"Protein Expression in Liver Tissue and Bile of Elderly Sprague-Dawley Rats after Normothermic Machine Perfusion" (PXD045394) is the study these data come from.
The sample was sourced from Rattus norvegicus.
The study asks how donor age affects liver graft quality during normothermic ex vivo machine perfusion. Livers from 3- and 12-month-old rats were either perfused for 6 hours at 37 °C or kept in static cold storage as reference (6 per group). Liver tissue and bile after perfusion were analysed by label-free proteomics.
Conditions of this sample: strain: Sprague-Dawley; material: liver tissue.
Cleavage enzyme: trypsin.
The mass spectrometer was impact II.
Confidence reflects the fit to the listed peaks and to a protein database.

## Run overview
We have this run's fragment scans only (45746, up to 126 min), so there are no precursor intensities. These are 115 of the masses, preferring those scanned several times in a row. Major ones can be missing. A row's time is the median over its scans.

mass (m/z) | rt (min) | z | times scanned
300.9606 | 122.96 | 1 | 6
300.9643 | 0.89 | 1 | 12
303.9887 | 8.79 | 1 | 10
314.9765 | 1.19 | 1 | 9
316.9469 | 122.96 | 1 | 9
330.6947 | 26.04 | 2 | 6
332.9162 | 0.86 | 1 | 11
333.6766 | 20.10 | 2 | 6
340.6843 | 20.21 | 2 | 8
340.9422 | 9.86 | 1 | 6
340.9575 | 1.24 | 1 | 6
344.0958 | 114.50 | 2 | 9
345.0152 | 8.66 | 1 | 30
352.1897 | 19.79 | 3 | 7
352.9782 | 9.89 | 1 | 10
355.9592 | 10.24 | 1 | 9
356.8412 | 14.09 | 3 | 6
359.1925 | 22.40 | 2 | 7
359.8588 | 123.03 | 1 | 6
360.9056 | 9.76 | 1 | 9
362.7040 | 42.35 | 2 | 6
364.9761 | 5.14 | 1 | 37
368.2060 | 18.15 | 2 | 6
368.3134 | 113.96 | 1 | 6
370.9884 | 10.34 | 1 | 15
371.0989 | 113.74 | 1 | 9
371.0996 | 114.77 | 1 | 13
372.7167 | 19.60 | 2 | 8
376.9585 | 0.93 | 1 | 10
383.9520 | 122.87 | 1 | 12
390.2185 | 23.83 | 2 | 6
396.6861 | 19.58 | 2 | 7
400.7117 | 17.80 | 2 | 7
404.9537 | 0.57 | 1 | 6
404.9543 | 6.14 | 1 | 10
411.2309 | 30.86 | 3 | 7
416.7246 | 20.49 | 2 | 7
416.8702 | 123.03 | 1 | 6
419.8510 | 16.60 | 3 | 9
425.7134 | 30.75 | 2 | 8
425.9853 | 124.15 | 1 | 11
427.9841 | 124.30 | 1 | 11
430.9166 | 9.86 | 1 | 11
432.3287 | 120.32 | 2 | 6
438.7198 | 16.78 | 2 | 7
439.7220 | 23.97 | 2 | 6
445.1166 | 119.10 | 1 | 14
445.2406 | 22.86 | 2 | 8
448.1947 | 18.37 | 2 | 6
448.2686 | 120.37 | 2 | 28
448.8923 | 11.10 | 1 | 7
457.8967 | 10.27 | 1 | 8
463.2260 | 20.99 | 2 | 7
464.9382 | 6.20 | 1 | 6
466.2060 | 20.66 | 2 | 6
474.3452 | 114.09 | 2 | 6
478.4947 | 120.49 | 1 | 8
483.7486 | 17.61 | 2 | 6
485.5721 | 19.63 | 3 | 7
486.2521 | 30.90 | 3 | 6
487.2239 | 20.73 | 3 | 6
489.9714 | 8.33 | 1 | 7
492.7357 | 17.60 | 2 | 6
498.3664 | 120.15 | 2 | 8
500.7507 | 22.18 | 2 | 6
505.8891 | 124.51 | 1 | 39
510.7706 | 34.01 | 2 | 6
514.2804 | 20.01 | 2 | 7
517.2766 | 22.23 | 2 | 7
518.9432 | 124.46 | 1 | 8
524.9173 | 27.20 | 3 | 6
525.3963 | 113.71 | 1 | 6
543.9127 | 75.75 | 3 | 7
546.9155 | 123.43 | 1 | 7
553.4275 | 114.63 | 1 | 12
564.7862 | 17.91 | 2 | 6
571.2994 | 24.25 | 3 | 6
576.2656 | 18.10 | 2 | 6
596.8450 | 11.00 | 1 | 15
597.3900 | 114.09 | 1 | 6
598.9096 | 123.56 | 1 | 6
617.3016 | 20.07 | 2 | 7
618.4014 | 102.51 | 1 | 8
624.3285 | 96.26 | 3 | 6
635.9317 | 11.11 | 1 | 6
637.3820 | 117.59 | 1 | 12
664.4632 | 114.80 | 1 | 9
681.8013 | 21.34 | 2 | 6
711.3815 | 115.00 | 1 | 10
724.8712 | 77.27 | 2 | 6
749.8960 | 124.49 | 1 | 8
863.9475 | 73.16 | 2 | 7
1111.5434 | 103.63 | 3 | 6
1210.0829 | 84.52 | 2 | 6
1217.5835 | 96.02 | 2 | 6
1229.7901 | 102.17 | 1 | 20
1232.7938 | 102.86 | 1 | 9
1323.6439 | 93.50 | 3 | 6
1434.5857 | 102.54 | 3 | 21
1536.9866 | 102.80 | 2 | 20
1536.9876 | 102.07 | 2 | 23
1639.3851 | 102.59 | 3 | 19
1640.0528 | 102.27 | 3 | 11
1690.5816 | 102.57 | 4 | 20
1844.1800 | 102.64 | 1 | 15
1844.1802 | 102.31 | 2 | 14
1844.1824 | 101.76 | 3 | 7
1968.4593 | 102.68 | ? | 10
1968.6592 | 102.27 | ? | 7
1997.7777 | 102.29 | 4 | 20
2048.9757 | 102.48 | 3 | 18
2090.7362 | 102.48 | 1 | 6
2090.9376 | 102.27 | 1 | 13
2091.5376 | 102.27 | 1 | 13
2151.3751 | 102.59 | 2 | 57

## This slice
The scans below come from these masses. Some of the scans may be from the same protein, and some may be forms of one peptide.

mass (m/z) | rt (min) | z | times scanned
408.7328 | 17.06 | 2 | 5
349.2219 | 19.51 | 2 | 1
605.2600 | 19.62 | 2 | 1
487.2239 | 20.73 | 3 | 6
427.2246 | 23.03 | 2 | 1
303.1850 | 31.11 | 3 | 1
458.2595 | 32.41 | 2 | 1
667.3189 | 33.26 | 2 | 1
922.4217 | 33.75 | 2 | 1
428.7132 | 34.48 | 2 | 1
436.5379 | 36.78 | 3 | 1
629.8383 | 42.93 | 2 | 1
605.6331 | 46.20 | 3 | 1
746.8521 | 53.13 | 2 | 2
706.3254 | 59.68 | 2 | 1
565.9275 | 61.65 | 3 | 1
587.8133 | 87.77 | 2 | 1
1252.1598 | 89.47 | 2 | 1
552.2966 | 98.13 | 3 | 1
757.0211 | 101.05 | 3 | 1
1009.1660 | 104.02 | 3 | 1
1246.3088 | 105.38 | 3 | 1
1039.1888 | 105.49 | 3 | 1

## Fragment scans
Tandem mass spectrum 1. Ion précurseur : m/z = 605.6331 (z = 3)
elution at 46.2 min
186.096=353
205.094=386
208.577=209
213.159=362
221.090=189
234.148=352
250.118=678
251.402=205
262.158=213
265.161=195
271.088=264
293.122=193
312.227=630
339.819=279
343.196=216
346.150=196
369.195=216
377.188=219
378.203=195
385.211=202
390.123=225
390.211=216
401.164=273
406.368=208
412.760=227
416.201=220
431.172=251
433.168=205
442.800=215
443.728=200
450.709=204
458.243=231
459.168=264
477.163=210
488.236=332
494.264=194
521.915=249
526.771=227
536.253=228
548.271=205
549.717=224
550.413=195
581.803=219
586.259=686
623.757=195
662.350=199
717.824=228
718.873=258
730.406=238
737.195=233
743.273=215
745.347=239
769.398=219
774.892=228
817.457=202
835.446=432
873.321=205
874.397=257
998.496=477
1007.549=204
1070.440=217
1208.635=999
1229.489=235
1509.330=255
Putative peptide: NYTDVYDKNNLLTNK
Est. probability: 0.60
Alternative assignments: none found
Source protein: Guanine deaminase (Gda, Q9WTT6), if the peptide is right
Interpreted peaks:
186.096=353 n/a
205.094=386 n/a
208.577=209 n/a
213.159=362 n/a
221.090=189 n/a
234.148=352 n/a
250.118=678 a2
251.402=205 n/a
262.158=213 n/a
265.161=195 n/a
271.088=264 n/a
293.122=193 n/a
312.227=630 n/a
339.819=279 n/a
343.196=216 y6-NH3++
346.150=196 n/a
369.195=216 n/a
377.188=219 n/a
378.203=195 n/a
385.211=202 n/a
390.123=225 n/a
390.211=216 n/a
401.164=273 n/a
406.368=208 n/a
412.760=227 n/a
416.201=220 n/a
431.172=251 n/a
433.168=205 n/a
442.800=215 n/a
443.728=200 n/a
450.709=204 n/a
458.243=231 n/a
459.168=264 n/a
477.163=210 b4-NH3
488.236=332 n/a
494.264=194 n/a
521.915=249 n/a
526.771=227 n/a
536.253=228 n/a
548.271=205 n/a
549.717=224 n/a
550.413=195 n/a
581.803=219 n/a
586.259=686 n/a
623.757=195 n/a
662.350=199 n/a
717.824=228 n/a
718.873=258 y12++
730.406=238 n/a
737.195=233 n/a
743.273=215 n/a
745.347=239 n/a
769.398=219 y13++
774.892=228 n/a
817.457=202 n/a
835.446=432 n/a
873.321=205 n/a
874.397=257 n/a
998.496=477 n/a
1007.549=204 n/a
1070.440=217 n/a
1208.635=999 n/a
1229.489=235 n/a
1509.330=255 n/a

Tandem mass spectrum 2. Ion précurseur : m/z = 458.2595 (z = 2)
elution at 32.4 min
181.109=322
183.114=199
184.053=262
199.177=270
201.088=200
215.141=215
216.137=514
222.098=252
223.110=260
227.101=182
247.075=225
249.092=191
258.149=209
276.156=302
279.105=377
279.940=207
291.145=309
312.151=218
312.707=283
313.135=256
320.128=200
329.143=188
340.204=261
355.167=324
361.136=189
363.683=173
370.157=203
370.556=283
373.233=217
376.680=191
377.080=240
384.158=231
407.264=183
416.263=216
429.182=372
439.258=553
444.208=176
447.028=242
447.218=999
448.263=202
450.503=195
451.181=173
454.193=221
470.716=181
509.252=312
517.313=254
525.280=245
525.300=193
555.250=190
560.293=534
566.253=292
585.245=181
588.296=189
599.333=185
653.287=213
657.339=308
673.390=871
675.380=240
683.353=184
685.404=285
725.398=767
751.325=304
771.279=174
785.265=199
Putative peptide: ELLIGNEK
Est. probability: 0.95
Alternative assignments: none found
Source protein: Fibrinogen alpha chain (Fga, P06399)
Interpreted peaks:
181.109=322 n/a
183.114=199 n/a
184.053=262 n/a
199.177=270 n/a
201.088=200 n/a
215.141=215 a2
216.137=514 n/a
222.098=252 n/a
223.110=260 n/a
227.101=182 n/a
247.075=225 n/a
249.092=191 n/a
258.149=209 y2-H2O
276.156=302 y2
279.105=377 n/a
279.940=207 n/a
291.145=309 n/a
312.151=218 n/a
312.707=283 n/a
313.135=256 n/a
320.128=200 n/a
329.143=188 n/a
340.204=261 n/a
355.167=324 n/a
361.136=189 n/a
363.683=173 n/a
370.157=203 n/a
370.556=283 n/a
373.233=217 n/a
376.680=191 n/a
377.080=240 n/a
384.158=231 n/a
407.264=183 n/a
416.263=216 n/a
429.182=372 n/a
439.258=553 n/a
444.208=176 n/a
447.028=242 n/a
447.218=999 y4
448.263=202 n/a
450.503=195 n/a
451.181=173 n/a
454.193=221 n/a
470.716=181 n/a
509.252=312 n/a
517.313=254 n/a
525.280=245 n/a
525.300=193 n/a
555.250=190 n/a
560.293=534 y5
566.253=292 n/a
585.245=181 n/a
588.296=189 n/a
599.333=185 n/a
653.287=213 n/a
657.339=308 n/a
673.390=871 y6
675.380=240 n/a
683.353=184 n/a
685.404=285 n/a
725.398=767 n/a
751.325=304 n/a
771.279=174 n/a
785.265=199 n/a

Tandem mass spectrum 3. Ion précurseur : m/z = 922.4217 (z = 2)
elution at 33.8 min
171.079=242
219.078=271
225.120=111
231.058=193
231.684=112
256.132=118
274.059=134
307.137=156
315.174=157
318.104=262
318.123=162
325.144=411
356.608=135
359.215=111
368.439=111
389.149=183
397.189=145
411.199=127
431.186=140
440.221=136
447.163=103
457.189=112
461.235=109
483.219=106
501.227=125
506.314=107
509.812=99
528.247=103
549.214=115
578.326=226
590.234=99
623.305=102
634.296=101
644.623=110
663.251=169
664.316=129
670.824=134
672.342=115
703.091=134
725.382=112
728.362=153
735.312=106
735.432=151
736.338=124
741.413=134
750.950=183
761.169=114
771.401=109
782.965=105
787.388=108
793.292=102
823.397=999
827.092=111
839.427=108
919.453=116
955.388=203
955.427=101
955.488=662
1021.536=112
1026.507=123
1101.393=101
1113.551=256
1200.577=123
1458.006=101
Putative peptide: DMAAPGTSSAPAPTAGNAEK
Est. probability: 0.90
Alternative assignments: none found
Source protein: Probable ATP-dependent RNA helicase DDX46 (Ddx46, Q62780)
Interpreted peaks:
171.079=242 n/a
219.078=271 a2
225.120=111 n/a
231.058=193 n/a
231.684=112 n/a
256.132=118 n/a
274.059=134 n/a
307.137=156 n/a
315.174=157 n/a
318.104=262 n/a
318.123=162 n/a
325.144=411 n/a
356.608=135 n/a
359.215=111 n/a
368.439=111 n/a
389.149=183 b4
397.189=145 n/a
411.199=127 n/a
431.186=140 n/a
440.221=136 n/a
447.163=103 n/a
457.189=112 n/a
461.235=109 y4
483.219=106 n/a
501.227=125 y5-NH3
506.314=107 n/a
509.812=99 n/a
528.247=103 n/a
549.214=115 n/a
578.326=226 n/a
590.234=99 n/a
623.305=102 n/a
634.296=101 n/a
644.623=110 n/a
663.251=169 n/a
664.316=129 n/a
670.824=134 y15-H2O++
672.342=115 y7-H2O
703.091=134 n/a
725.382=112 n/a
728.362=153 y16++
735.312=106 n/a
735.432=151 n/a
736.338=124 n/a
741.413=134 n/a
750.950=183 n/a
761.169=114 n/a
771.401=109 n/a
782.965=105 n/a
787.388=108 y8
793.292=102 n/a
823.397=999 n/a
827.092=111 n/a
839.427=108 n/a
919.453=116 n/a
955.388=203 n/a
955.427=101 n/a
955.488=662 y10
1021.536=112 n/a
1026.507=123 y11
1101.393=101 n/a
1113.551=256 y12
1200.577=123 y13
1458.006=101 n/a

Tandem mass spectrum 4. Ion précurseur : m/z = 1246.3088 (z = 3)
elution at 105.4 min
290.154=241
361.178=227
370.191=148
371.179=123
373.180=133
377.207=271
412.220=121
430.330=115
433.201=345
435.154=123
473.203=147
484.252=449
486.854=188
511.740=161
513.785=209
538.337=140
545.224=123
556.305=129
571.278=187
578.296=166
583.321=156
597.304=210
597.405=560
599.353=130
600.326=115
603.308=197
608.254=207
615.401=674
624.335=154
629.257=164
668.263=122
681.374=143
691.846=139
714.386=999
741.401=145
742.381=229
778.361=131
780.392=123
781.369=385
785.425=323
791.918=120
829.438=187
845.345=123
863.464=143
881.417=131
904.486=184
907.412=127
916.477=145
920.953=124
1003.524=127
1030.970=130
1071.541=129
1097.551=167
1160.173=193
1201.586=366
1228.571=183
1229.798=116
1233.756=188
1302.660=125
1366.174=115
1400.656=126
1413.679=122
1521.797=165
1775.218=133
Putative peptide: SPWLVGNELTVADVVLWSVLQQTGGSSGAAPTNVQR
Est. probability: 0.60
Alternative assignments: none found
Source protein: Aminoacyl tRNA synthase complex-interacting multifunctional protein 2 (Aimp2, Q32PX2), if the peptide is right
Interpreted peaks:
290.154=241 n/a
361.178=227 n/a
370.191=148 n/a
371.179=123 n/a
373.180=133 n/a
377.207=271 n/a
412.220=121 internal-PTNV
430.330=115 n/a
433.201=345 n/a
435.154=123 n/a
473.203=147 n/a
484.252=449 b4
486.854=188 n/a
511.740=161 n/a
513.785=209 n/a
538.337=140 n/a
545.224=123 n/a
556.305=129 n/a
571.278=187 n/a
578.296=166 n/a
583.321=156 b5
597.304=210 n/a
597.405=560 n/a
599.353=130 n/a
600.326=115 n/a
603.308=197 n/a
608.254=207 n/a
615.401=674 n/a
624.335=154 n/a
629.257=164 n/a
668.263=122 n/a
681.374=143 n/a
691.846=139 n/a
714.386=999 y6
741.401=145 n/a
742.381=229 n/a
778.361=131 n/a
780.392=123 n/a
781.369=385 n/a
785.425=323 y7
791.918=120 n/a
829.438=187 n/a
845.345=123 n/a
863.464=143 n/a
881.417=131 n/a
904.486=184 n/a
907.412=127 n/a
916.477=145 n/a
920.953=124 y19-NH3++
1003.524=127 n/a
1030.970=130 n/a
1071.541=129 n/a
1097.551=167 b10
1160.173=193 n/a
1201.586=366 y13
1228.571=183 n/a
1229.798=116 n/a
1233.756=188 n/a
1302.660=125 n/a
1366.174=115 n/a
1400.656=126 n/a
1413.679=122 y15-NH3
1521.797=165 n/a
1775.218=133 n/a

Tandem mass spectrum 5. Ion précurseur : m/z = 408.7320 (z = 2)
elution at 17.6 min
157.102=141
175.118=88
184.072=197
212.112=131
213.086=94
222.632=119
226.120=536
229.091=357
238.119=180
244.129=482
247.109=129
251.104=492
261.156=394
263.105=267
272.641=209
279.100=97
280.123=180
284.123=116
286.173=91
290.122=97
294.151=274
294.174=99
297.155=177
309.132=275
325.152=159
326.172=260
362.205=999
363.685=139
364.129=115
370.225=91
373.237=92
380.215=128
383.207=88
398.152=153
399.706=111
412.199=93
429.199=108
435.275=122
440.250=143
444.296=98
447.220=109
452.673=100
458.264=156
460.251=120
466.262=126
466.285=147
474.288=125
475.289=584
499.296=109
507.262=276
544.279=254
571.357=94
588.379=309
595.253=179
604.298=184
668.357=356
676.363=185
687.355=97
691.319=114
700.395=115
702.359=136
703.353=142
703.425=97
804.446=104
Putative peptide: NNLLTNK
Est. probability: 0.90
Alternative assignments: none found
Source protein: Guanine deaminase (Gda, Q9WTT6)
Interpreted peaks:
157.102=141 n/a
175.118=88 n/a
184.072=197 n/a
212.112=131 n/a
213.086=94 n/a
222.632=119 n/a
226.120=536 n/a
229.091=357 b2
238.119=180 n/a
244.129=482 y2-NH3
247.109=129 n/a
251.104=492 n/a
261.156=394 y2
263.105=267 n/a
272.641=209 n/a
279.100=97 n/a
280.123=180 n/a
284.123=116 n/a
286.173=91 y5-NH3++
290.122=97 n/a
294.151=274 n/a
294.174=99 n/a
297.155=177 n/a
309.132=275 n/a
325.152=159 b3-NH3
326.172=260 n/a
362.205=999 y3
363.685=139 n/a
364.129=115 n/a
370.225=91 n/a
373.237=92 n/a
380.215=128 n/a
383.207=88 n/a
398.152=153 n/a
399.706=111 n/a
412.199=93 n/a
429.199=108 n/a
435.275=122 n/a
440.250=143 n/a
444.296=98 n/a
447.220=109 n/a
452.673=100 n/a
458.264=156 y4-NH3
460.251=120 n/a
466.262=126 n/a
466.285=147 n/a
474.288=125 n/a
475.289=584 y4
499.296=109 n/a
507.262=276 n/a
544.279=254 n/a
571.357=94 n/a
588.379=309 y5
595.253=179 n/a
604.298=184 n/a
668.357=356 n/a
676.363=185 n/a
687.355=97 n/a
691.319=114 n/a
700.395=115 n/a
702.359=136 n/a
703.353=142 n/a
703.425=97 n/a
804.446=104 n/a

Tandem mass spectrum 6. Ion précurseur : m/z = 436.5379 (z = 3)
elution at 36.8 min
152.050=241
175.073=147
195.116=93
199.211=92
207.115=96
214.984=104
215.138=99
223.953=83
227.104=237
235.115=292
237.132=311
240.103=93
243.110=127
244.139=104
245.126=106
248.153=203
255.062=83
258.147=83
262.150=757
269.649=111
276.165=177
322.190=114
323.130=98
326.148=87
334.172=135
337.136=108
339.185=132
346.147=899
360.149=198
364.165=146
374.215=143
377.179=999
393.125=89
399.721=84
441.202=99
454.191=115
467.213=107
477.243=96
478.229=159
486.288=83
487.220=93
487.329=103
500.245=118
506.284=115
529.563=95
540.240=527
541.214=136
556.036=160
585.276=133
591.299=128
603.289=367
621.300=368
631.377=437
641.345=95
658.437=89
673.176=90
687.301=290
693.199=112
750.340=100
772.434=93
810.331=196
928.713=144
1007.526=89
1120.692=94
Putative peptide: HPELGSFYDSR
Est. probability: 0.99
Alternative assignments: none found
Source protein: Fibrinogen alpha chain (Fga, P06399)
Interpreted peaks:
152.050=241 n/a
175.073=147 n/a
195.116=93 n/a
199.211=92 n/a
207.115=96 n/a
214.984=104 n/a
215.138=99 n/a
223.953=83 n/a
227.104=237 internal-PE
235.115=292 b2
237.132=311 n/a
240.103=93 n/a
243.110=127 n/a
244.139=104 y2-H2O
245.126=106 y2-NH3
248.153=203 n/a
255.062=83 n/a
258.147=83 internal-LGS
262.150=757 y2
269.649=111 n/a
276.165=177 n/a
322.190=114 n/a
323.130=98 n/a
326.148=87 n/a
334.172=135 n/a
337.136=108 n/a
339.185=132 n/a
346.147=899 b3-H2O
360.149=198 y3-NH3
364.165=146 b3
374.215=143 n/a
377.179=999 y3
393.125=89 n/a
399.721=84 n/a
441.202=99 n/a
454.191=115 n/a
467.213=107 n/a
477.243=96 b4
478.229=159 n/a
486.288=83 n/a
487.220=93 n/a
487.329=103 n/a
500.245=118 n/a
506.284=115 n/a
529.563=95 n/a
540.240=527 y4
541.214=136 n/a
556.036=160 n/a
585.276=133 n/a
591.299=128 n/a
603.289=367 b6-H2O
621.300=368 b6
631.377=437 n/a
641.345=95 n/a
658.437=89 n/a
673.176=90 n/a
687.301=290 y5
693.199=112 n/a
750.340=100 n/a
772.434=93 n/a
810.331=196 n/a
928.713=144 n/a
1007.526=89 n/a
1120.692=94 n/a

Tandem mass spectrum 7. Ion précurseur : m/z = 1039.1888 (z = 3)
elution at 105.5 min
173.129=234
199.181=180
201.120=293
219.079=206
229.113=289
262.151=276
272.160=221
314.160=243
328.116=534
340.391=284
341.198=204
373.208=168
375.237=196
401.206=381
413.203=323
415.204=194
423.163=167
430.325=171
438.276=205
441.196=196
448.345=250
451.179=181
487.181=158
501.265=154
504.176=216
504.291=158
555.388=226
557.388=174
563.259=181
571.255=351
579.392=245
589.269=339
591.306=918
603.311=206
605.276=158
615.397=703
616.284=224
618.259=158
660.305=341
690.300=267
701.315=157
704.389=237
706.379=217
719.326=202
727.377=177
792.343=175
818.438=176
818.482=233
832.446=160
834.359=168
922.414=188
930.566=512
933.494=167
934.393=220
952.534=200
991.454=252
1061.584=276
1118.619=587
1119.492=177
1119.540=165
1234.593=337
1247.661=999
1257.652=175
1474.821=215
Putative peptide: SIAEMGAYVSLLEYNNIEGMILLSELSR
Est. probability: 0.99
Alternative assignments: none found
Source protein: Eukaryotic translation initiation factor 2 subunit 1 (Eif2s1, P68101)
Interpreted peaks:
173.129=234 a2
199.181=180 n/a
201.120=293 b2
219.079=206 n/a
229.113=289 n/a
262.151=276 y2
272.160=221 b3
314.160=243 n/a
328.116=534 n/a
340.391=284 n/a
341.198=204 n/a
373.208=168 a4
375.237=196 y3
401.206=381 b4
413.203=323 n/a
415.204=194 n/a
423.163=167 n/a
430.325=171 n/a
438.276=205 n/a
441.196=196 n/a
448.345=250 n/a
451.179=181 n/a
487.181=158 n/a
501.265=154 n/a
504.176=216 n/a
504.291=158 n/a
555.388=226 n/a
557.388=174 n/a
563.259=181 n/a
571.255=351 b6-H2O
579.392=245 n/a
589.269=339 b6
591.306=918 y5
603.311=206 n/a
605.276=158 n/a
615.397=703 n/a
616.284=224 n/a
618.259=158 n/a
660.305=341 b7
690.300=267 n/a
701.315=157 n/a
704.389=237 y6
706.379=217 n/a
719.326=202 n/a
727.377=177 n/a
792.343=175 n/a
818.438=176 n/a
818.482=233 n/a
832.446=160 n/a
834.359=168 n/a
922.414=188 n/a
930.566=512 y8
933.494=167 n/a
934.393=220 n/a
952.534=200 n/a
991.454=252 b10-H2O
1061.584=276 y9
1118.619=587 y10
1119.492=177 n/a
1119.540=165 n/a
1234.593=337 n/a
1247.661=999 y11
1257.652=175 n/a
1474.821=215 y13

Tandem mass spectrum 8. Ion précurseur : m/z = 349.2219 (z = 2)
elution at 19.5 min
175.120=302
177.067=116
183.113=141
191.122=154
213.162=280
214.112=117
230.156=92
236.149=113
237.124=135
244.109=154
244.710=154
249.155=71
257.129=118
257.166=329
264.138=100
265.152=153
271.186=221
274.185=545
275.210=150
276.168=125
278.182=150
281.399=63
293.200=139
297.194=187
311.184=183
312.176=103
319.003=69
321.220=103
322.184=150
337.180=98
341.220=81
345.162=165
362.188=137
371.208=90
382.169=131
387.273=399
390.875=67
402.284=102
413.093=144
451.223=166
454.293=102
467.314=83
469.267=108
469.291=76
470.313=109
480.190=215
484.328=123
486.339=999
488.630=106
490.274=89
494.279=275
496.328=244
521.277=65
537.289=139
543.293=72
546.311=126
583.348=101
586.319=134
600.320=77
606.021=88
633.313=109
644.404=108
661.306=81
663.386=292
Putative peptide: none found

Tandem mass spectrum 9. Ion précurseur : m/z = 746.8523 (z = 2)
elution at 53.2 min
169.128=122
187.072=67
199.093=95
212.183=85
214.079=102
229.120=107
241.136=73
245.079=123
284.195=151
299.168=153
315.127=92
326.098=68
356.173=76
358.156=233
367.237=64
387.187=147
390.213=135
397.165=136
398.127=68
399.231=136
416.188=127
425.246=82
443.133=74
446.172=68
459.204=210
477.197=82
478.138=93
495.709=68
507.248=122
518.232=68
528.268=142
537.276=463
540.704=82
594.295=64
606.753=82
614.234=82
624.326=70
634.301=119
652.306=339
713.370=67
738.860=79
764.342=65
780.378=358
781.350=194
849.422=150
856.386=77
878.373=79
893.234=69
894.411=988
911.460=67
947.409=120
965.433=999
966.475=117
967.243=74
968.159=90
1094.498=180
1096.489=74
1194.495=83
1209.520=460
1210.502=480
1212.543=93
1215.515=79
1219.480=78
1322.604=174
Putative peptide: GLIDEANQDFTNR
Est. probability: 0.99
Alternative assignments: none found
Source protein: Fibrinogen alpha chain (Fga, P06399)
Interpreted peaks:
169.128=122 n/a
187.072=67 n/a
199.093=95 n/a
212.183=85 n/a
214.079=102 n/a
229.120=107 internal-ID
241.136=73 n/a
245.079=123 internal-DE
284.195=151 b3
299.168=153 n/a
315.127=92 n/a
326.098=68 n/a
356.173=76 n/a
358.156=233 n/a
367.237=64 n/a
387.187=147 n/a
390.213=135 y3
397.165=136 n/a
398.127=68 n/a
399.231=136 b4
416.188=127 n/a
425.246=82 n/a
443.133=74 n/a
446.172=68 n/a
459.204=210 n/a
477.197=82 n/a
478.138=93 n/a
495.709=68 n/a
507.248=122 n/a
518.232=68 n/a
528.268=142 b5
537.276=463 y4
540.704=82 n/a
594.295=64 n/a
606.753=82 n/a
614.234=82 n/a
624.326=70 n/a
634.301=119 y5-H2O
652.306=339 y5
713.370=67 n/a
738.860=79 n/a
764.342=65 n/a
780.378=358 y6
781.350=194 n/a
849.422=150 n/a
856.386=77 n/a
878.373=79 n/a
893.234=69 n/a
894.411=988 y7
911.460=67 n/a
947.409=120 n/a
965.433=999 y8
966.475=117 n/a
967.243=74 n/a
968.159=90 n/a
1094.498=180 y9
1096.489=74 n/a
1194.495=83 n/a
1209.520=460 y10
1210.502=480 n/a
1212.543=93 n/a
1215.515=79 n/a
1219.480=78 n/a
1322.604=174 y11

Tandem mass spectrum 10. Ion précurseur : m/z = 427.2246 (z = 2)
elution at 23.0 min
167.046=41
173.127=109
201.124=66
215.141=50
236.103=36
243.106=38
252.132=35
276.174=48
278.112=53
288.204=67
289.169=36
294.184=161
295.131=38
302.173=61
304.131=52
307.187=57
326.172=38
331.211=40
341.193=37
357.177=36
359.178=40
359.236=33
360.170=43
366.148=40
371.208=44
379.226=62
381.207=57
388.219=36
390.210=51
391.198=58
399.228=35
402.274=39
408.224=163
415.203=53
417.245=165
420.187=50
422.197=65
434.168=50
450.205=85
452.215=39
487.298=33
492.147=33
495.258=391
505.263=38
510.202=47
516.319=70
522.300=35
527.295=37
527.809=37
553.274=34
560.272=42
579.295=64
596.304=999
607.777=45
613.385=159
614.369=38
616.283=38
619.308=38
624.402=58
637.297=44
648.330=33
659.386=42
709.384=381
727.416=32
Putative peptide: GSLTSNFK
Est. probability: 0.99
Alternative assignments: none found
Source protein: Fibrinogen alpha chain (Fga, P06399)
Interpreted peaks:
167.046=41 n/a
173.127=109 internal-SL-CO
201.124=66 internal-SL
215.141=50 internal-LT
236.103=36 n/a
243.106=38 n/a
252.132=35 n/a
276.174=48 y2-H2O
278.112=53 n/a
288.204=67 n/a
289.169=36 n/a
294.184=161 y2
295.131=38 n/a
302.173=61 internal-SLT
304.131=52 n/a
307.187=57 n/a
326.172=38 n/a
331.211=40 n/a
341.193=37 n/a
357.177=36 n/a
359.178=40 n/a
359.236=33 n/a
360.170=43 n/a
366.148=40 n/a
371.208=44 n/a
379.226=62 n/a
381.207=57 n/a
388.219=36 n/a
390.210=51 n/a
391.198=58 y3-NH3
399.228=35 n/a
402.274=39 n/a
408.224=163 y3
415.203=53 n/a
417.245=165 n/a
420.187=50 n/a
422.197=65 n/a
434.168=50 n/a
450.205=85 n/a
452.215=39 n/a
487.298=33 n/a
492.147=33 n/a
495.258=391 y4
505.263=38 n/a
510.202=47 n/a
516.319=70 n/a
522.300=35 n/a
527.295=37 n/a
527.809=37 n/a
553.274=34 n/a
560.272=42 b6
579.295=64 n/a
596.304=999 y5
607.777=45 n/a
613.385=159 n/a
614.369=38 n/a
616.283=38 n/a
619.308=38 n/a
624.402=58 n/a
637.297=44 n/a
648.330=33 n/a
659.386=42 n/a
709.384=381 y6
727.416=32 n/a

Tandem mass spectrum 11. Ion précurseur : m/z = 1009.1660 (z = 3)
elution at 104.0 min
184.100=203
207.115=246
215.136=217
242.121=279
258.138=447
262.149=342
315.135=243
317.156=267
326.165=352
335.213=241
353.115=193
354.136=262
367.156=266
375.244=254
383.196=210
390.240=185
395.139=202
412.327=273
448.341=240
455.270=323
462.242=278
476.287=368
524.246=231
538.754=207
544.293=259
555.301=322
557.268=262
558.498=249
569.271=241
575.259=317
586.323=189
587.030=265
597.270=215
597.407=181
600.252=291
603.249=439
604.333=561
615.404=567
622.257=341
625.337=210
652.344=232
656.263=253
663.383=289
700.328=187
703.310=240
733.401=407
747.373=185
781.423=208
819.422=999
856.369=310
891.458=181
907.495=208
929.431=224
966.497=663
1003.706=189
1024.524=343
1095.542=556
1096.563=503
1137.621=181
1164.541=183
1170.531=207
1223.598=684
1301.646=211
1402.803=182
Putative peptide: SSQNWSLAADAGLLQFLQEFSQQTISR
Est. probability: 0.90
Alternative assignments: none found
Source protein: WASH complex subunit 2 (Washc2, Q80X08)
Interpreted peaks:
184.100=203 n/a
207.115=246 n/a
215.136=217 n/a
242.121=279 n/a
258.138=447 n/a
262.149=342 y2
315.135=243 n/a
317.156=267 n/a
326.165=352 n/a
335.213=241 n/a
353.115=193 n/a
354.136=262 n/a
367.156=266 n/a
375.244=254 n/a
383.196=210 n/a
390.240=185 n/a
395.139=202 n/a
412.327=273 n/a
448.341=240 n/a
455.270=323 n/a
462.242=278 n/a
476.287=368 y4
524.246=231 n/a
538.754=207 n/a
544.293=259 n/a
555.301=322 n/a
557.268=262 n/a
558.498=249 n/a
569.271=241 n/a
575.259=317 a5
586.323=189 y5-H2O
587.030=265 n/a
597.270=215 n/a
597.407=181 n/a
600.252=291 n/a
603.249=439 b5
604.333=561 y5
615.404=567 n/a
622.257=341 n/a
625.337=210 n/a
652.344=232 n/a
656.263=253 n/a
663.383=289 n/a
700.328=187 n/a
703.310=240 n/a
733.401=407 n/a
747.373=185 n/a
781.423=208 n/a
819.422=999 y7
856.369=310 n/a
891.458=181 n/a
907.495=208 n/a
929.431=224 n/a
966.497=663 y8
1003.706=189 n/a
1024.524=343 n/a
1095.542=556 y9
1096.563=503 n/a
1137.621=181 n/a
1164.541=183 n/a
1170.531=207 b12-H2O
1223.598=684 y10
1301.646=211 n/a
1402.803=182 n/a

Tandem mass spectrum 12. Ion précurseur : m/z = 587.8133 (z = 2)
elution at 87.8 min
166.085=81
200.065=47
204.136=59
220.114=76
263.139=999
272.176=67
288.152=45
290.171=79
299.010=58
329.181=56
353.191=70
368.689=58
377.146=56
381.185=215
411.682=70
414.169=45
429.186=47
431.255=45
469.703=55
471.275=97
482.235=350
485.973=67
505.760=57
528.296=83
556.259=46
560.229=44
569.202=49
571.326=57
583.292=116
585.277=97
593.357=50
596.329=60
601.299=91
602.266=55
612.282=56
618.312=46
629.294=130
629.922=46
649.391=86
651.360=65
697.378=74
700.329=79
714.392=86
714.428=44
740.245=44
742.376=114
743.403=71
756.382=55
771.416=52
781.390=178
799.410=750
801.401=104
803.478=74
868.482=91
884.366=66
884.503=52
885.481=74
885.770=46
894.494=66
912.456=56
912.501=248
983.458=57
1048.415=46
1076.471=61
Putative peptide: SGVHTFLGIPF
Est. probability: 0.99
Alternative assignments: none found
Source protein: Pyrethroid hydrolase Ces2e (Ces2e, G3V7J5)
Interpreted peaks:
166.085=81 y1
200.065=47 n/a
204.136=59 n/a
220.114=76 n/a
263.139=999 y2
272.176=67 n/a
288.152=45 n/a
290.171=79 n/a
299.010=58 n/a
329.181=56 n/a
353.191=70 a4
368.689=58 n/a
377.146=56 n/a
381.185=215 b4
411.682=70 n/a
414.169=45 n/a
429.186=47 n/a
431.255=45 n/a
469.703=55 n/a
471.275=97 n/a
482.235=350 b5
485.973=67 n/a
505.760=57 n/a
528.296=83 n/a
556.259=46 n/a
560.229=44 n/a
569.202=49 n/a
571.326=57 n/a
583.292=116 n/a
585.277=97 n/a
593.357=50 n/a
596.329=60 n/a
601.299=91 n/a
602.266=55 n/a
612.282=56 n/a
618.312=46 n/a
629.294=130 b6
629.922=46 n/a
649.391=86 n/a
651.360=65 n/a
697.378=74 n/a
700.329=79 n/a
714.392=86 a7
714.428=44 n/a
740.245=44 n/a
742.376=114 b7
743.403=71 n/a
756.382=55 n/a
771.416=52 a8
781.390=178 b8-H2O
799.410=750 b8
801.401=104 n/a
803.478=74 n/a
868.482=91 n/a
884.366=66 n/a
884.503=52 n/a
885.481=74 n/a
885.770=46 n/a
894.494=66 b9-H2O
912.456=56 n/a
912.501=248 b9
983.458=57 n/a
1048.415=46 n/a
1076.471=61 n/a

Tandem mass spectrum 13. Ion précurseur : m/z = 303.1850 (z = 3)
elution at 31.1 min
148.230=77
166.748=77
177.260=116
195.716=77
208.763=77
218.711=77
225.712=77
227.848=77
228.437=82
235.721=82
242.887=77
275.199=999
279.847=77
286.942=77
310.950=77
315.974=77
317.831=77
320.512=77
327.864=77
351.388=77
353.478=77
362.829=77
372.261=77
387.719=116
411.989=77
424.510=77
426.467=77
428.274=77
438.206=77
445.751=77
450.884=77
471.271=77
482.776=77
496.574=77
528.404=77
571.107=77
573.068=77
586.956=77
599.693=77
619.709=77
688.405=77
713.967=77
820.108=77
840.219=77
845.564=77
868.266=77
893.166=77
Putative peptide: no reliable match

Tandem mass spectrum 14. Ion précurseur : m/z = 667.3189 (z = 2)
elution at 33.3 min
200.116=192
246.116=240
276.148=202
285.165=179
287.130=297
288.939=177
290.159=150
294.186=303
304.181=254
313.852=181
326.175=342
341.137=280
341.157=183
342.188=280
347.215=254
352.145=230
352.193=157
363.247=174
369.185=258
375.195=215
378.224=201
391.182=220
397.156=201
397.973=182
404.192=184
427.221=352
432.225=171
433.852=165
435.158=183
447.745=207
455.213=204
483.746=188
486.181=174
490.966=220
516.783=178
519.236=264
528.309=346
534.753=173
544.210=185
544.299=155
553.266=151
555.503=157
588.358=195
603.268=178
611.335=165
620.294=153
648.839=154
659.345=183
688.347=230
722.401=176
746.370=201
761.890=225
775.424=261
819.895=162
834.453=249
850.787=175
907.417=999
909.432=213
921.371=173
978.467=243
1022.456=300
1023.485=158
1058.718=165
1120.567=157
Putative peptide: TPLDPYSQEQR
Est. probability: 0.90
Alternative assignments: none found
Source protein: Engulfment and cell motility protein 3 (Elmo3, Q499U2)
Interpreted peaks:
200.116=192 n/a
246.116=240 n/a
276.148=202 n/a
285.165=179 y2-H2O
287.130=297 n/a
288.939=177 n/a
290.159=150 n/a
294.186=303 b3-H2O
304.181=254 n/a
313.852=181 n/a
326.175=342 n/a
341.137=280 n/a
341.157=183 n/a
342.188=280 n/a
347.215=254 n/a
352.145=230 n/a
352.193=157 n/a
363.247=174 n/a
369.185=258 n/a
375.195=215 n/a
378.224=201 n/a
391.182=220 n/a
397.156=201 n/a
397.973=182 n/a
404.192=184 n/a
427.221=352 b4
432.225=171 y3
433.852=165 n/a
435.158=183 n/a
447.745=207 n/a
455.213=204 n/a
483.746=188 n/a
486.181=174 n/a
490.966=220 n/a
516.783=178 n/a
519.236=264 n/a
528.309=346 n/a
534.753=173 n/a
544.210=185 n/a
544.299=155 n/a
553.266=151 n/a
555.503=157 n/a
588.358=195 n/a
603.268=178 n/a
611.335=165 n/a
620.294=153 n/a
648.839=154 n/a
659.345=183 n/a
688.347=230 n/a
722.401=176 n/a
746.370=201 n/a
761.890=225 n/a
775.424=261 n/a
819.895=162 n/a
834.453=249 n/a
850.787=175 n/a
907.417=999 y7
909.432=213 n/a
921.371=173 n/a
978.467=243 n/a
1022.456=300 y8
1023.485=158 n/a
1058.718=165 n/a
1120.567=157 n/a

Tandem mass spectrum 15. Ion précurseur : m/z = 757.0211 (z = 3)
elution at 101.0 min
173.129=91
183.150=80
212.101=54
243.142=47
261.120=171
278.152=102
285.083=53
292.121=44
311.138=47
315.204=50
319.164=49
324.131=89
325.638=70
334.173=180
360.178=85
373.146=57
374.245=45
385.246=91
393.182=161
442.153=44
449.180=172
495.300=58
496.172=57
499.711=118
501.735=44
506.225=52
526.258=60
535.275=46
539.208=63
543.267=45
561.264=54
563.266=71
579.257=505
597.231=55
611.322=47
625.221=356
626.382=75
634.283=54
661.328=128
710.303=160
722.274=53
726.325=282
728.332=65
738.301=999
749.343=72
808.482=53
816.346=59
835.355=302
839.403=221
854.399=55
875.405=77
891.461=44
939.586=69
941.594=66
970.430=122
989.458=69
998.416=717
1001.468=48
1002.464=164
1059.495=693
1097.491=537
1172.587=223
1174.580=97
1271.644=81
Putative peptide: ADHGDELPYVIGYLFWDMK
Est. probability: 0.99
Alternative assignments: none found
Source protein: Pyrethroid hydrolase Ces2e (Ces2e, G3V7J5)
Interpreted peaks:
173.129=91 n/a
183.150=80 n/a
212.101=54 n/a
243.142=47 n/a
261.120=171 internal-PY
278.152=102 y2
285.083=53 n/a
292.121=44 n/a
311.138=47 n/a
315.204=50 n/a
319.164=49 n/a
324.131=89 b3
325.638=70 n/a
334.173=180 internal-IGY
360.178=85 n/a
373.146=57 n/a
374.245=45 n/a
385.246=91 n/a
393.182=161 y3
442.153=44 n/a
449.180=172 internal-FWD
495.300=58 n/a
496.172=57 b5
499.711=118 b9++
501.735=44 y7++
506.225=52 n/a
526.258=60 n/a
535.275=46 n/a
539.208=63 n/a
543.267=45 n/a
561.264=54 n/a
563.266=71 n/a
579.257=505 y4
597.231=55 n/a
611.322=47 n/a
625.221=356 b6
626.382=75 n/a
634.283=54 n/a
661.328=128 n/a
710.303=160 a7
722.274=53 n/a
726.325=282 y5
728.332=65 n/a
738.301=999 b7
749.343=72 n/a
808.482=53 n/a
816.346=59 n/a
835.355=302 b8
839.403=221 y6
854.399=55 n/a
875.405=77 n/a
891.461=44 n/a
939.586=69 n/a
941.594=66 n/a
970.430=122 n/a
989.458=69 n/a
998.416=717 b9
1001.468=48 n/a
1002.464=164 y7
1059.495=693 y8
1097.491=537 b10
1172.587=223 y9
1174.580=97 n/a
1271.644=81 y10

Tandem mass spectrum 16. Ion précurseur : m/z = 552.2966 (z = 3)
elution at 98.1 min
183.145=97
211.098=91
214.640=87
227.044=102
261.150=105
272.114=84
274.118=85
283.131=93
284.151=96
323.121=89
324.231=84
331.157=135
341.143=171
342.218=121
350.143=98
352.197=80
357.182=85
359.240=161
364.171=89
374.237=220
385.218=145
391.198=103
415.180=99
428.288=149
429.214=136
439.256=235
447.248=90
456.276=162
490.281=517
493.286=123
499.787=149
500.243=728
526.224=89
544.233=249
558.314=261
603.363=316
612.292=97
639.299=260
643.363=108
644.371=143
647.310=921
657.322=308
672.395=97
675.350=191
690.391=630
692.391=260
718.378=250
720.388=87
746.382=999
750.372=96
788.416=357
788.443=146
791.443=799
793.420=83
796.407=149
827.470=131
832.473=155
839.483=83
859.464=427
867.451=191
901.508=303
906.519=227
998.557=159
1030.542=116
Putative peptide: AGSNVDLPLLDWLNK
Est. probability: 0.99
Alternative assignments: none found
Source protein: Guanine deaminase (Gda, Q9WTT6)
Interpreted peaks:
183.145=97 n/a
211.098=91 n/a
214.640=87 n/a
227.044=102 n/a
261.150=105 y2
272.114=84 n/a
274.118=85 n/a
283.131=93 n/a
284.151=96 n/a
323.121=89 n/a
324.231=84 n/a
331.157=135 n/a
341.143=171 n/a
342.218=121 n/a
350.143=98 n/a
352.197=80 n/a
357.182=85 n/a
359.240=161 n/a
364.171=89 n/a
374.237=220 y3
385.218=145 n/a
391.198=103 n/a
415.180=99 n/a
428.288=149 n/a
429.214=136 b5
439.256=235 n/a
447.248=90 n/a
456.276=162 n/a
490.281=517 n/a
493.286=123 n/a
499.787=149 y8++
500.243=728 n/a
526.224=89 b6-H2O
544.233=249 b6
558.314=261 n/a
603.363=316 n/a
612.292=97 n/a
639.299=260 b7-H2O
643.363=108 n/a
644.371=143 n/a
647.310=921 n/a
657.322=308 b7
672.395=97 n/a
675.350=191 y5
690.391=630 n/a
692.391=260 n/a
718.378=250 n/a
720.388=87 y12++
746.382=999 n/a
750.372=96 n/a
788.416=357 n/a
788.443=146 y6
791.443=799 n/a
793.420=83 n/a
796.407=149 n/a
827.470=131 n/a
832.473=155 n/a
839.483=83 n/a
859.464=427 n/a
867.451=191 b9
901.508=303 y7
906.519=227 n/a
998.557=159 y8
1030.542=116 n/a

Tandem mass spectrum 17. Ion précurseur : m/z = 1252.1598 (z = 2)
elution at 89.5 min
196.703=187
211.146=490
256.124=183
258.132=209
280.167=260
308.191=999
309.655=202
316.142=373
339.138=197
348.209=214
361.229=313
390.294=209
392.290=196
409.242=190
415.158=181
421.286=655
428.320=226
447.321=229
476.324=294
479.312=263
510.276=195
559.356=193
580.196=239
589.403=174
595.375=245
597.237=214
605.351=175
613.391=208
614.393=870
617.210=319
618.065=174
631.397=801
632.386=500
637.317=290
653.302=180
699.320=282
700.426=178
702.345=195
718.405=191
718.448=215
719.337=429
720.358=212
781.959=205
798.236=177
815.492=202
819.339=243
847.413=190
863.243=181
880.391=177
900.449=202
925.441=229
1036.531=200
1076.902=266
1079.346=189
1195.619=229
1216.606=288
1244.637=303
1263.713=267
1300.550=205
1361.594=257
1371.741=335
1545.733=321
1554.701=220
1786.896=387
Putative peptide: LPPLPVTPGMEGAGVVVAVGEGVSDR
Est. probability: 0.90
Alternative assignments: none found
Source protein: Synaptic vesicle membrane protein VAT-1 homolog (Vat1, Q3MIE4)
Interpreted peaks:
196.703=187 n/a
211.146=490 b2
256.124=183 n/a
258.132=209 n/a
280.167=260 n/a
308.191=999 b3
309.655=202 n/a
316.142=373 n/a
339.138=197 n/a
348.209=214 n/a
361.229=313 n/a
390.294=209 n/a
392.290=196 n/a
409.242=190 n/a
415.158=181 n/a
421.286=655 b4
428.320=226 n/a
447.321=229 n/a
476.324=294 n/a
479.312=263 n/a
510.276=195 n/a
559.356=193 n/a
580.196=239 n/a
589.403=174 n/a
595.375=245 n/a
597.237=214 n/a
605.351=175 n/a
613.391=208 n/a
614.393=870 n/a
617.210=319 n/a
618.065=174 n/a
631.397=801 n/a
632.386=500 n/a
637.317=290 n/a
653.302=180 n/a
699.320=282 n/a
700.426=178 b7-H2O
702.345=195 n/a
718.405=191 n/a
718.448=215 b7
719.337=429 y7
720.358=212 n/a
781.959=205 n/a
798.236=177 n/a
815.492=202 b8
819.339=243 n/a
847.413=190 n/a
863.243=181 n/a
880.391=177 n/a
900.449=202 n/a
925.441=229 n/a
1036.531=200 n/a
1076.902=266 n/a
1079.346=189 n/a
1195.619=229 y25++
1216.606=288 n/a
1244.637=303 n/a
1263.713=267 n/a
1300.550=205 n/a
1361.594=257 n/a
1371.741=335 y15
1545.733=321 n/a
1554.701=220 n/a
1786.896=387 n/a

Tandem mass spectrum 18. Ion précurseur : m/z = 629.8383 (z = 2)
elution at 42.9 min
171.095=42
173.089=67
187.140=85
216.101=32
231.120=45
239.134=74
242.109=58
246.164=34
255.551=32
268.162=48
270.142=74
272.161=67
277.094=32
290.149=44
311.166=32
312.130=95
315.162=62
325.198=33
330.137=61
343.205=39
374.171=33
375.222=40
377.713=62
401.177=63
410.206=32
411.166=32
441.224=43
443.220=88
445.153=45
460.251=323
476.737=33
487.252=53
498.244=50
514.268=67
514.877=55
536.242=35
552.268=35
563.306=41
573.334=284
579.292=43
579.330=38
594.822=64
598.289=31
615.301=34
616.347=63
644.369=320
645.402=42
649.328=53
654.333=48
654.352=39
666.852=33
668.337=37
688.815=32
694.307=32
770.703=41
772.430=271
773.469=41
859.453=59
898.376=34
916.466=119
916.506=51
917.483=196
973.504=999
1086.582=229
Putative peptide: ATLGGSQALGLDR
Est. probability: 0.99
Alternative assignments: none found
Source protein: Guanine deaminase (Gda, Q9WTT6)
Interpreted peaks:
171.095=42 n/a
173.089=67 n/a
187.140=85 n/a
216.101=32 n/a
231.120=45 n/a
239.134=74 n/a
242.109=58 n/a
246.164=34 n/a
255.551=32 n/a
268.162=48 b3-H2O
270.142=74 n/a
272.161=67 internal-TLG
277.094=32 n/a
290.149=44 y2
311.166=32 n/a
312.130=95 n/a
315.162=62 n/a
325.198=33 n/a
330.137=61 n/a
343.205=39 n/a
374.171=33 n/a
375.222=40 n/a
377.713=62 y7-H2O++
401.177=63 n/a
410.206=32 n/a
411.166=32 n/a
441.224=43 n/a
443.220=88 y4-NH3
445.153=45 n/a
460.251=323 y4
476.737=33 n/a
487.252=53 b6
498.244=50 n/a
514.268=67 n/a
514.877=55 n/a
536.242=35 n/a
552.268=35 n/a
563.306=41 n/a
573.334=284 y5
579.292=43 n/a
579.330=38 n/a
594.822=64 n/a
598.289=31 b7-NH3
615.301=34 b7
616.347=63 n/a
644.369=320 y6
645.402=42 n/a
649.328=53 n/a
654.333=48 n/a
654.352=39 n/a
666.852=33 n/a
668.337=37 b8-H2O
688.815=32 n/a
694.307=32 n/a
770.703=41 n/a
772.430=271 y7
773.469=41 n/a
859.453=59 y8
898.376=34 n/a
916.466=119 n/a
916.506=51 n/a
917.483=196 n/a
973.504=999 y10
1086.582=229 y11

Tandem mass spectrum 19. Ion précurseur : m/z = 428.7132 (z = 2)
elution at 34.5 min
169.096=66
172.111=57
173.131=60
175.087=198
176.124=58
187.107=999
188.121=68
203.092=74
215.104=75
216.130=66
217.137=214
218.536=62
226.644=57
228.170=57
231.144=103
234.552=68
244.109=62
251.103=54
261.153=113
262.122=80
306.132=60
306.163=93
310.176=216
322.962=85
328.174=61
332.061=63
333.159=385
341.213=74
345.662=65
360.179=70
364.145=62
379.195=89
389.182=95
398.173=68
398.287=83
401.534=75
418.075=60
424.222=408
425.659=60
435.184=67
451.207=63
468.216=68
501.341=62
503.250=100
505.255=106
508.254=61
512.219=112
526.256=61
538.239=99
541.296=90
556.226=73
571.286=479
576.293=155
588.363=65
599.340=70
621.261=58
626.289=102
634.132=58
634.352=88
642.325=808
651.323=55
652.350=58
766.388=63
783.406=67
Putative peptide: DVAFNYK
Est. probability: 0.90
Alternative assignments: none found
Source protein: Prostaglandin reductase 1 (Ptgr1, P97584)
Interpreted peaks:
169.096=66 n/a
172.111=57 n/a
173.131=60 n/a
175.087=198 n/a
176.124=58 n/a
187.107=999 a2
188.121=68 n/a
203.092=74 n/a
215.104=75 b2
216.130=66 n/a
217.137=214 n/a
218.536=62 n/a
226.644=57 n/a
228.170=57 n/a
231.144=103 n/a
234.552=68 n/a
244.109=62 n/a
251.103=54 n/a
261.153=113 n/a
262.122=80 n/a
306.132=60 n/a
306.163=93 n/a
310.176=216 y2
322.962=85 n/a
328.174=61 n/a
332.061=63 n/a
333.159=385 internal-AFN
341.213=74 n/a
345.662=65 n/a
360.179=70 n/a
364.145=62 n/a
379.195=89 n/a
389.182=95 n/a
398.173=68 n/a
398.287=83 n/a
401.534=75 n/a
418.075=60 n/a
424.222=408 y3
425.659=60 n/a
435.184=67 n/a
451.207=63 n/a
468.216=68 n/a
501.341=62 n/a
503.250=100 n/a
505.255=106 n/a
508.254=61 n/a
512.219=112 n/a
526.256=61 n/a
538.239=99 n/a
541.296=90 n/a
556.226=73 n/a
571.286=479 y4
576.293=155 n/a
588.363=65 n/a
599.340=70 n/a
621.261=58 n/a
626.289=102 n/a
634.132=58 n/a
634.352=88 n/a
642.325=808 y5
651.323=55 n/a
652.350=58 n/a
766.388=63 n/a
783.406=67 n/a

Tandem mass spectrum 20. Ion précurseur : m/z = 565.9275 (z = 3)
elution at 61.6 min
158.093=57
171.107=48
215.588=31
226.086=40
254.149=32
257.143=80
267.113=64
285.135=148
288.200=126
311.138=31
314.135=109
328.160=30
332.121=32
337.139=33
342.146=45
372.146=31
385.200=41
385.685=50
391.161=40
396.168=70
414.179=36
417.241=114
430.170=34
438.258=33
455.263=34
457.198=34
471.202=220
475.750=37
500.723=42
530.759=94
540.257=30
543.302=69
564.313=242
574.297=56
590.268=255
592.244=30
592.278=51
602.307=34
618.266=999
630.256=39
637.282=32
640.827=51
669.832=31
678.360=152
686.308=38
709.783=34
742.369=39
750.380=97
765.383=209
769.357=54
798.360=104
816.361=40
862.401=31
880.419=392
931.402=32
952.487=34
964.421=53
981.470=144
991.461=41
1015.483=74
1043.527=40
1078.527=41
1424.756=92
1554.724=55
Putative peptide: HFEGFPTDSNFELR
Est. probability: 0.99
Alternative assignments: none found
Source protein: Prostaglandin reductase 1 (Ptgr1, P97584)
Interpreted peaks:
158.093=57 y1-NH3
171.107=48 n/a
215.588=31 n/a
226.086=40 n/a
254.149=32 n/a
257.143=80 a2
267.113=64 n/a
285.135=148 b2
288.200=126 y2
311.138=31 n/a
314.135=109 internal-PTD
328.160=30 n/a
332.121=32 n/a
337.139=33 n/a
342.146=45 n/a
372.146=31 n/a
385.200=41 n/a
385.685=50 n/a
391.161=40 internal-NFE
396.168=70 b3-H2O
414.179=36 b3
417.241=114 y3
430.170=34 n/a
438.258=33 n/a
455.263=34 n/a
457.198=34 b8-H2O++
471.202=220 b4
475.750=37 n/a
500.723=42 n/a
530.759=94 y9-H2O++
540.257=30 n/a
543.302=69 n/a
564.313=242 y4
574.297=56 n/a
590.268=255 n/a
592.244=30 n/a
592.278=51 n/a
602.307=34 n/a
618.266=999 b5
630.256=39 n/a
637.282=32 n/a
640.827=51 n/a
669.832=31 n/a
678.360=152 y5
686.308=38 n/a
709.783=34 n/a
742.369=39 n/a
750.380=97 n/a
765.383=209 y6
769.357=54 n/a
798.360=104 b7-H2O
816.361=40 b7
862.401=31 y7-H2O
880.419=392 y7
931.402=32 b8
952.487=34 n/a
964.421=53 y8-NH3
981.470=144 y8
991.461=41 n/a
1015.483=74 n/a
1043.527=40 n/a
1078.527=41 y9
1424.756=92 n/a
1554.724=55 n/a

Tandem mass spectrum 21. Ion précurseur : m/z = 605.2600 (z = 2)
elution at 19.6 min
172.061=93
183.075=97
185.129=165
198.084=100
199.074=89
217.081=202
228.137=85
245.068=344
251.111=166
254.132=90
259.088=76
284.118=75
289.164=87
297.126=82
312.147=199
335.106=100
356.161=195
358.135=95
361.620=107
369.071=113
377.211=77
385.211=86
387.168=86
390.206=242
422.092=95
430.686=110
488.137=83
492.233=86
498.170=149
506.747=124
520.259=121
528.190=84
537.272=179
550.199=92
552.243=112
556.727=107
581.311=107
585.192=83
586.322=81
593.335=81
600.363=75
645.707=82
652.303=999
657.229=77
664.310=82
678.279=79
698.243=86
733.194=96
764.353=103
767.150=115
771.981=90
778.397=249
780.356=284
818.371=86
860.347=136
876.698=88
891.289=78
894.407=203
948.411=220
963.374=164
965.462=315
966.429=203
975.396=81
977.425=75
Against scan 9, the neutral mass is about 283.18 Da lighter. Shared peaks include scan 9's y3, y4, y5 and y7.
Putative peptide: DEANQDFTNR
Est. probability: 0.99
Alternative assignments: none found
Source protein: Fibrinogen alpha chain (Fga, P06399)
Interpreted peaks:
172.061=93 n/a
183.075=97 n/a
185.129=165 n/a
198.084=100 n/a
199.074=89 n/a
217.081=202 a2
228.137=85 n/a
245.068=344 n/a
251.111=166 n/a
254.132=90 n/a
259.088=76 n/a
284.118=75 n/a
289.164=87 y2
297.126=82 n/a
312.147=199 n/a
335.106=100 n/a
356.161=195 n/a
358.135=95 internal-NQD
361.620=107 n/a
369.071=113 n/a
377.211=77 n/a
385.211=86 n/a
387.168=86 n/a
390.206=242 y3
422.092=95 n/a
430.686=110 n/a
488.137=83 n/a
492.233=86 n/a
498.170=149 n/a
506.747=124 n/a
520.259=121 y4-NH3
528.190=84 n/a
537.272=179 y4
550.199=92 n/a
552.243=112 n/a
556.727=107 n/a
581.311=107 n/a
585.192=83 n/a
586.322=81 n/a
593.335=81 n/a
600.363=75 n/a
645.707=82 n/a
652.303=999 y5
657.229=77 n/a
664.310=82 n/a
678.279=79 n/a
698.243=86 n/a
733.194=96 n/a
764.353=103 n/a
767.150=115 n/a
771.981=90 n/a
778.397=249 n/a
780.356=284 y6
818.371=86 n/a
860.347=136 n/a
876.698=88 n/a
891.289=78 n/a
894.407=203 y7
948.411=220 y8-NH3
963.374=164 n/a
965.462=315 y8
966.429=203 n/a
975.396=81 n/a
977.425=75 n/a

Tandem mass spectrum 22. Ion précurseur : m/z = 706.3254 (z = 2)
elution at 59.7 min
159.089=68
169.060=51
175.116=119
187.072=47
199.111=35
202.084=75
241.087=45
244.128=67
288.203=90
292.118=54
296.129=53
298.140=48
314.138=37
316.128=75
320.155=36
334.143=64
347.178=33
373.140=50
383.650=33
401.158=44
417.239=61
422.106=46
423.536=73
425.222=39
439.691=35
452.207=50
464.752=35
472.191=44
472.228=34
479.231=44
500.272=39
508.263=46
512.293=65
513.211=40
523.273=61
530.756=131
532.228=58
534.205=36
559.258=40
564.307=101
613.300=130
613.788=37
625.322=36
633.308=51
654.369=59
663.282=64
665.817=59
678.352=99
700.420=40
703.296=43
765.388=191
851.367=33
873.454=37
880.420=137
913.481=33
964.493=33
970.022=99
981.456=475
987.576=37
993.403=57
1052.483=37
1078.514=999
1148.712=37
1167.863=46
Compared with scan 20, the neutral mass is about 284.12 Da lighter. The peaks in common include scan 20's y2, y3, y4, y5, y6, y7, y8 and y9. Shifted by that mass: scan 20's b4 to 187.072 (b2 here), b5 to 334.143 (b3 here).
Putative peptide: EGFPTDSNFELR
Est. probability: 0.99
Alternative assignments: none found
Source protein: Prostaglandin reductase 1 (Ptgr1, P97584)
Interpreted peaks:
159.089=68 n/a
169.060=51 b2-H2O
175.116=119 y1
187.072=47 b2
199.111=35 n/a
202.084=75 n/a
241.087=45 n/a
244.128=67 n/a
288.203=90 y2
292.118=54 n/a
296.129=53 n/a
298.140=48 n/a
314.138=37 n/a
316.128=75 b3-H2O
320.155=36 n/a
334.143=64 b3
347.178=33 n/a
373.140=50 n/a
383.650=33 n/a
401.158=44 n/a
417.239=61 y3
422.106=46 n/a
423.536=73 n/a
425.222=39 n/a
439.691=35 n/a
452.207=50 n/a
464.752=35 n/a
472.191=44 n/a
472.228=34 n/a
479.231=44 n/a
500.272=39 n/a
508.263=46 n/a
512.293=65 n/a
513.211=40 n/a
523.273=61 n/a
530.756=131 y9-H2O++
532.228=58 n/a
534.205=36 n/a
559.258=40 n/a
564.307=101 y4
613.300=130 y10++
613.788=37 n/a
625.322=36 n/a
633.308=51 n/a
654.369=59 n/a
663.282=64 n/a
665.817=59 n/a
678.352=99 y5
700.420=40 n/a
703.296=43 n/a
765.388=191 y6
851.367=33 n/a
873.454=37 n/a
880.420=137 y7
913.481=33 n/a
964.493=33 n/a
970.022=99 n/a
981.456=475 y8
987.576=37 n/a
993.403=57 n/a
1052.483=37 n/a
1078.514=999 y9
1148.712=37 n/a
1167.863=46 n/a

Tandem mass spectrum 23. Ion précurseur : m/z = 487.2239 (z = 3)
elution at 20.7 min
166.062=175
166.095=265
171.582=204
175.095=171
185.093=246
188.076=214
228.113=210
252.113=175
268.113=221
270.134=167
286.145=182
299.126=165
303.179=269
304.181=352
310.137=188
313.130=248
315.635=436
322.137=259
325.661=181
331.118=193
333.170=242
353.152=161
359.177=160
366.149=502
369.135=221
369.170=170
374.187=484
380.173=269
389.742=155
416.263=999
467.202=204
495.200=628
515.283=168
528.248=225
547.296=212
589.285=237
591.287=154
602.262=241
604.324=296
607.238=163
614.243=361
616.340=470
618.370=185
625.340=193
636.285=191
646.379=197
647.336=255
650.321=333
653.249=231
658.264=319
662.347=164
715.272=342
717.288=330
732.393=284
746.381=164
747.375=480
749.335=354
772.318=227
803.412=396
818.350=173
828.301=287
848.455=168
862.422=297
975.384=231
Putative peptide: unassigned

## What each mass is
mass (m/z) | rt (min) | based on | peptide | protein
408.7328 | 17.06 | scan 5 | NNLLTNK | Gda
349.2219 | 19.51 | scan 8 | unknown | -
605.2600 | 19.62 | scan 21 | DEANQDFTNR | Fga
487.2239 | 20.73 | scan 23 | unknown | -
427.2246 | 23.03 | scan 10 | GSLTSNFK | Fga
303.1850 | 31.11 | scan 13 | unknown | -
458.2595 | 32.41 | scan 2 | ELLIGNEK | Fga
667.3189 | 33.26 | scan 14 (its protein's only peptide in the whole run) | TPLDPYSQEQR | Elmo3 (rests on one peptide)
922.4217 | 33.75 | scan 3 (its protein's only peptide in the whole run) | DMAAPGTSSAPAPTAGNAEK | Ddx46 (rests on one peptide)
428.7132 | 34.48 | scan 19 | DVAFNYK | Ptgr1
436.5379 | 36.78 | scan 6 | HPELGSFYDSR | Fga
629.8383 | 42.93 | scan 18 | ATLGGSQALGLDR | Gda
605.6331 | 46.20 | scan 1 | NYTDVYDKNNLLTNK (uncertain) | Gda, if the peptide is right
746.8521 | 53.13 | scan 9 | GLIDEANQDFTNR | Fga
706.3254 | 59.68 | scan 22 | EGFPTDSNFELR | Ptgr1
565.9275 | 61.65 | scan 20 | HFEGFPTDSNFELR | Ptgr1
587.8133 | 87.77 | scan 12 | SGVHTFLGIPF | Ces2e
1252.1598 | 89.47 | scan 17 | LPPLPVTPGMEGAGVVVAVGEGVSDR | Vat1
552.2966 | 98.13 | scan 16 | AGSNVDLPLLDWLNK | Gda
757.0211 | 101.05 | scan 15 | ADHGDELPYVIGYLFWDMK | Ces2e
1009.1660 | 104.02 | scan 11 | SSQNWSLAADAGLLQFLQEFSQQTISR | Washc2
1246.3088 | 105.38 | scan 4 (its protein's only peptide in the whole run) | SPWLVGNELTVADVVLWSVLQQTGGSSGAAPTNVQR (uncertain) | Aimp2, if the peptide is right (rests on one peptide)
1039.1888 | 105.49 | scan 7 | SIAEMGAYVSLLEYNNIEGMILLSELSR | Eif2s1

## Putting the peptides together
- Scans 2, 6, 9, 10 and 21: 5 peptides of Fibrinogen alpha chain (Fga, P06399). These scans cover residues 73-85, 384-391, 457-467 and 469-476 of its 782 residues.
- Scans 5, 16 and 18: 3 peptides of Guanine deaminase (Gda, Q9WTT6). These scans cover residues 91-105, 268-274 and 372-384 of its 454 residues. Scan 1 may belong here too.
- Scans 12 and 15: 2 peptides of Pyrethroid hydrolase Ces2e (Ces2e, G3V7J5). These scans cover residues 63-73 and 463-481 of its 567 residues.
- Scans 19, 20 and 22: 3 peptides of Prostaglandin reductase 1 (Ptgr1, P97584). These scans cover residues 12-25 and 188-194 of its 329 residues.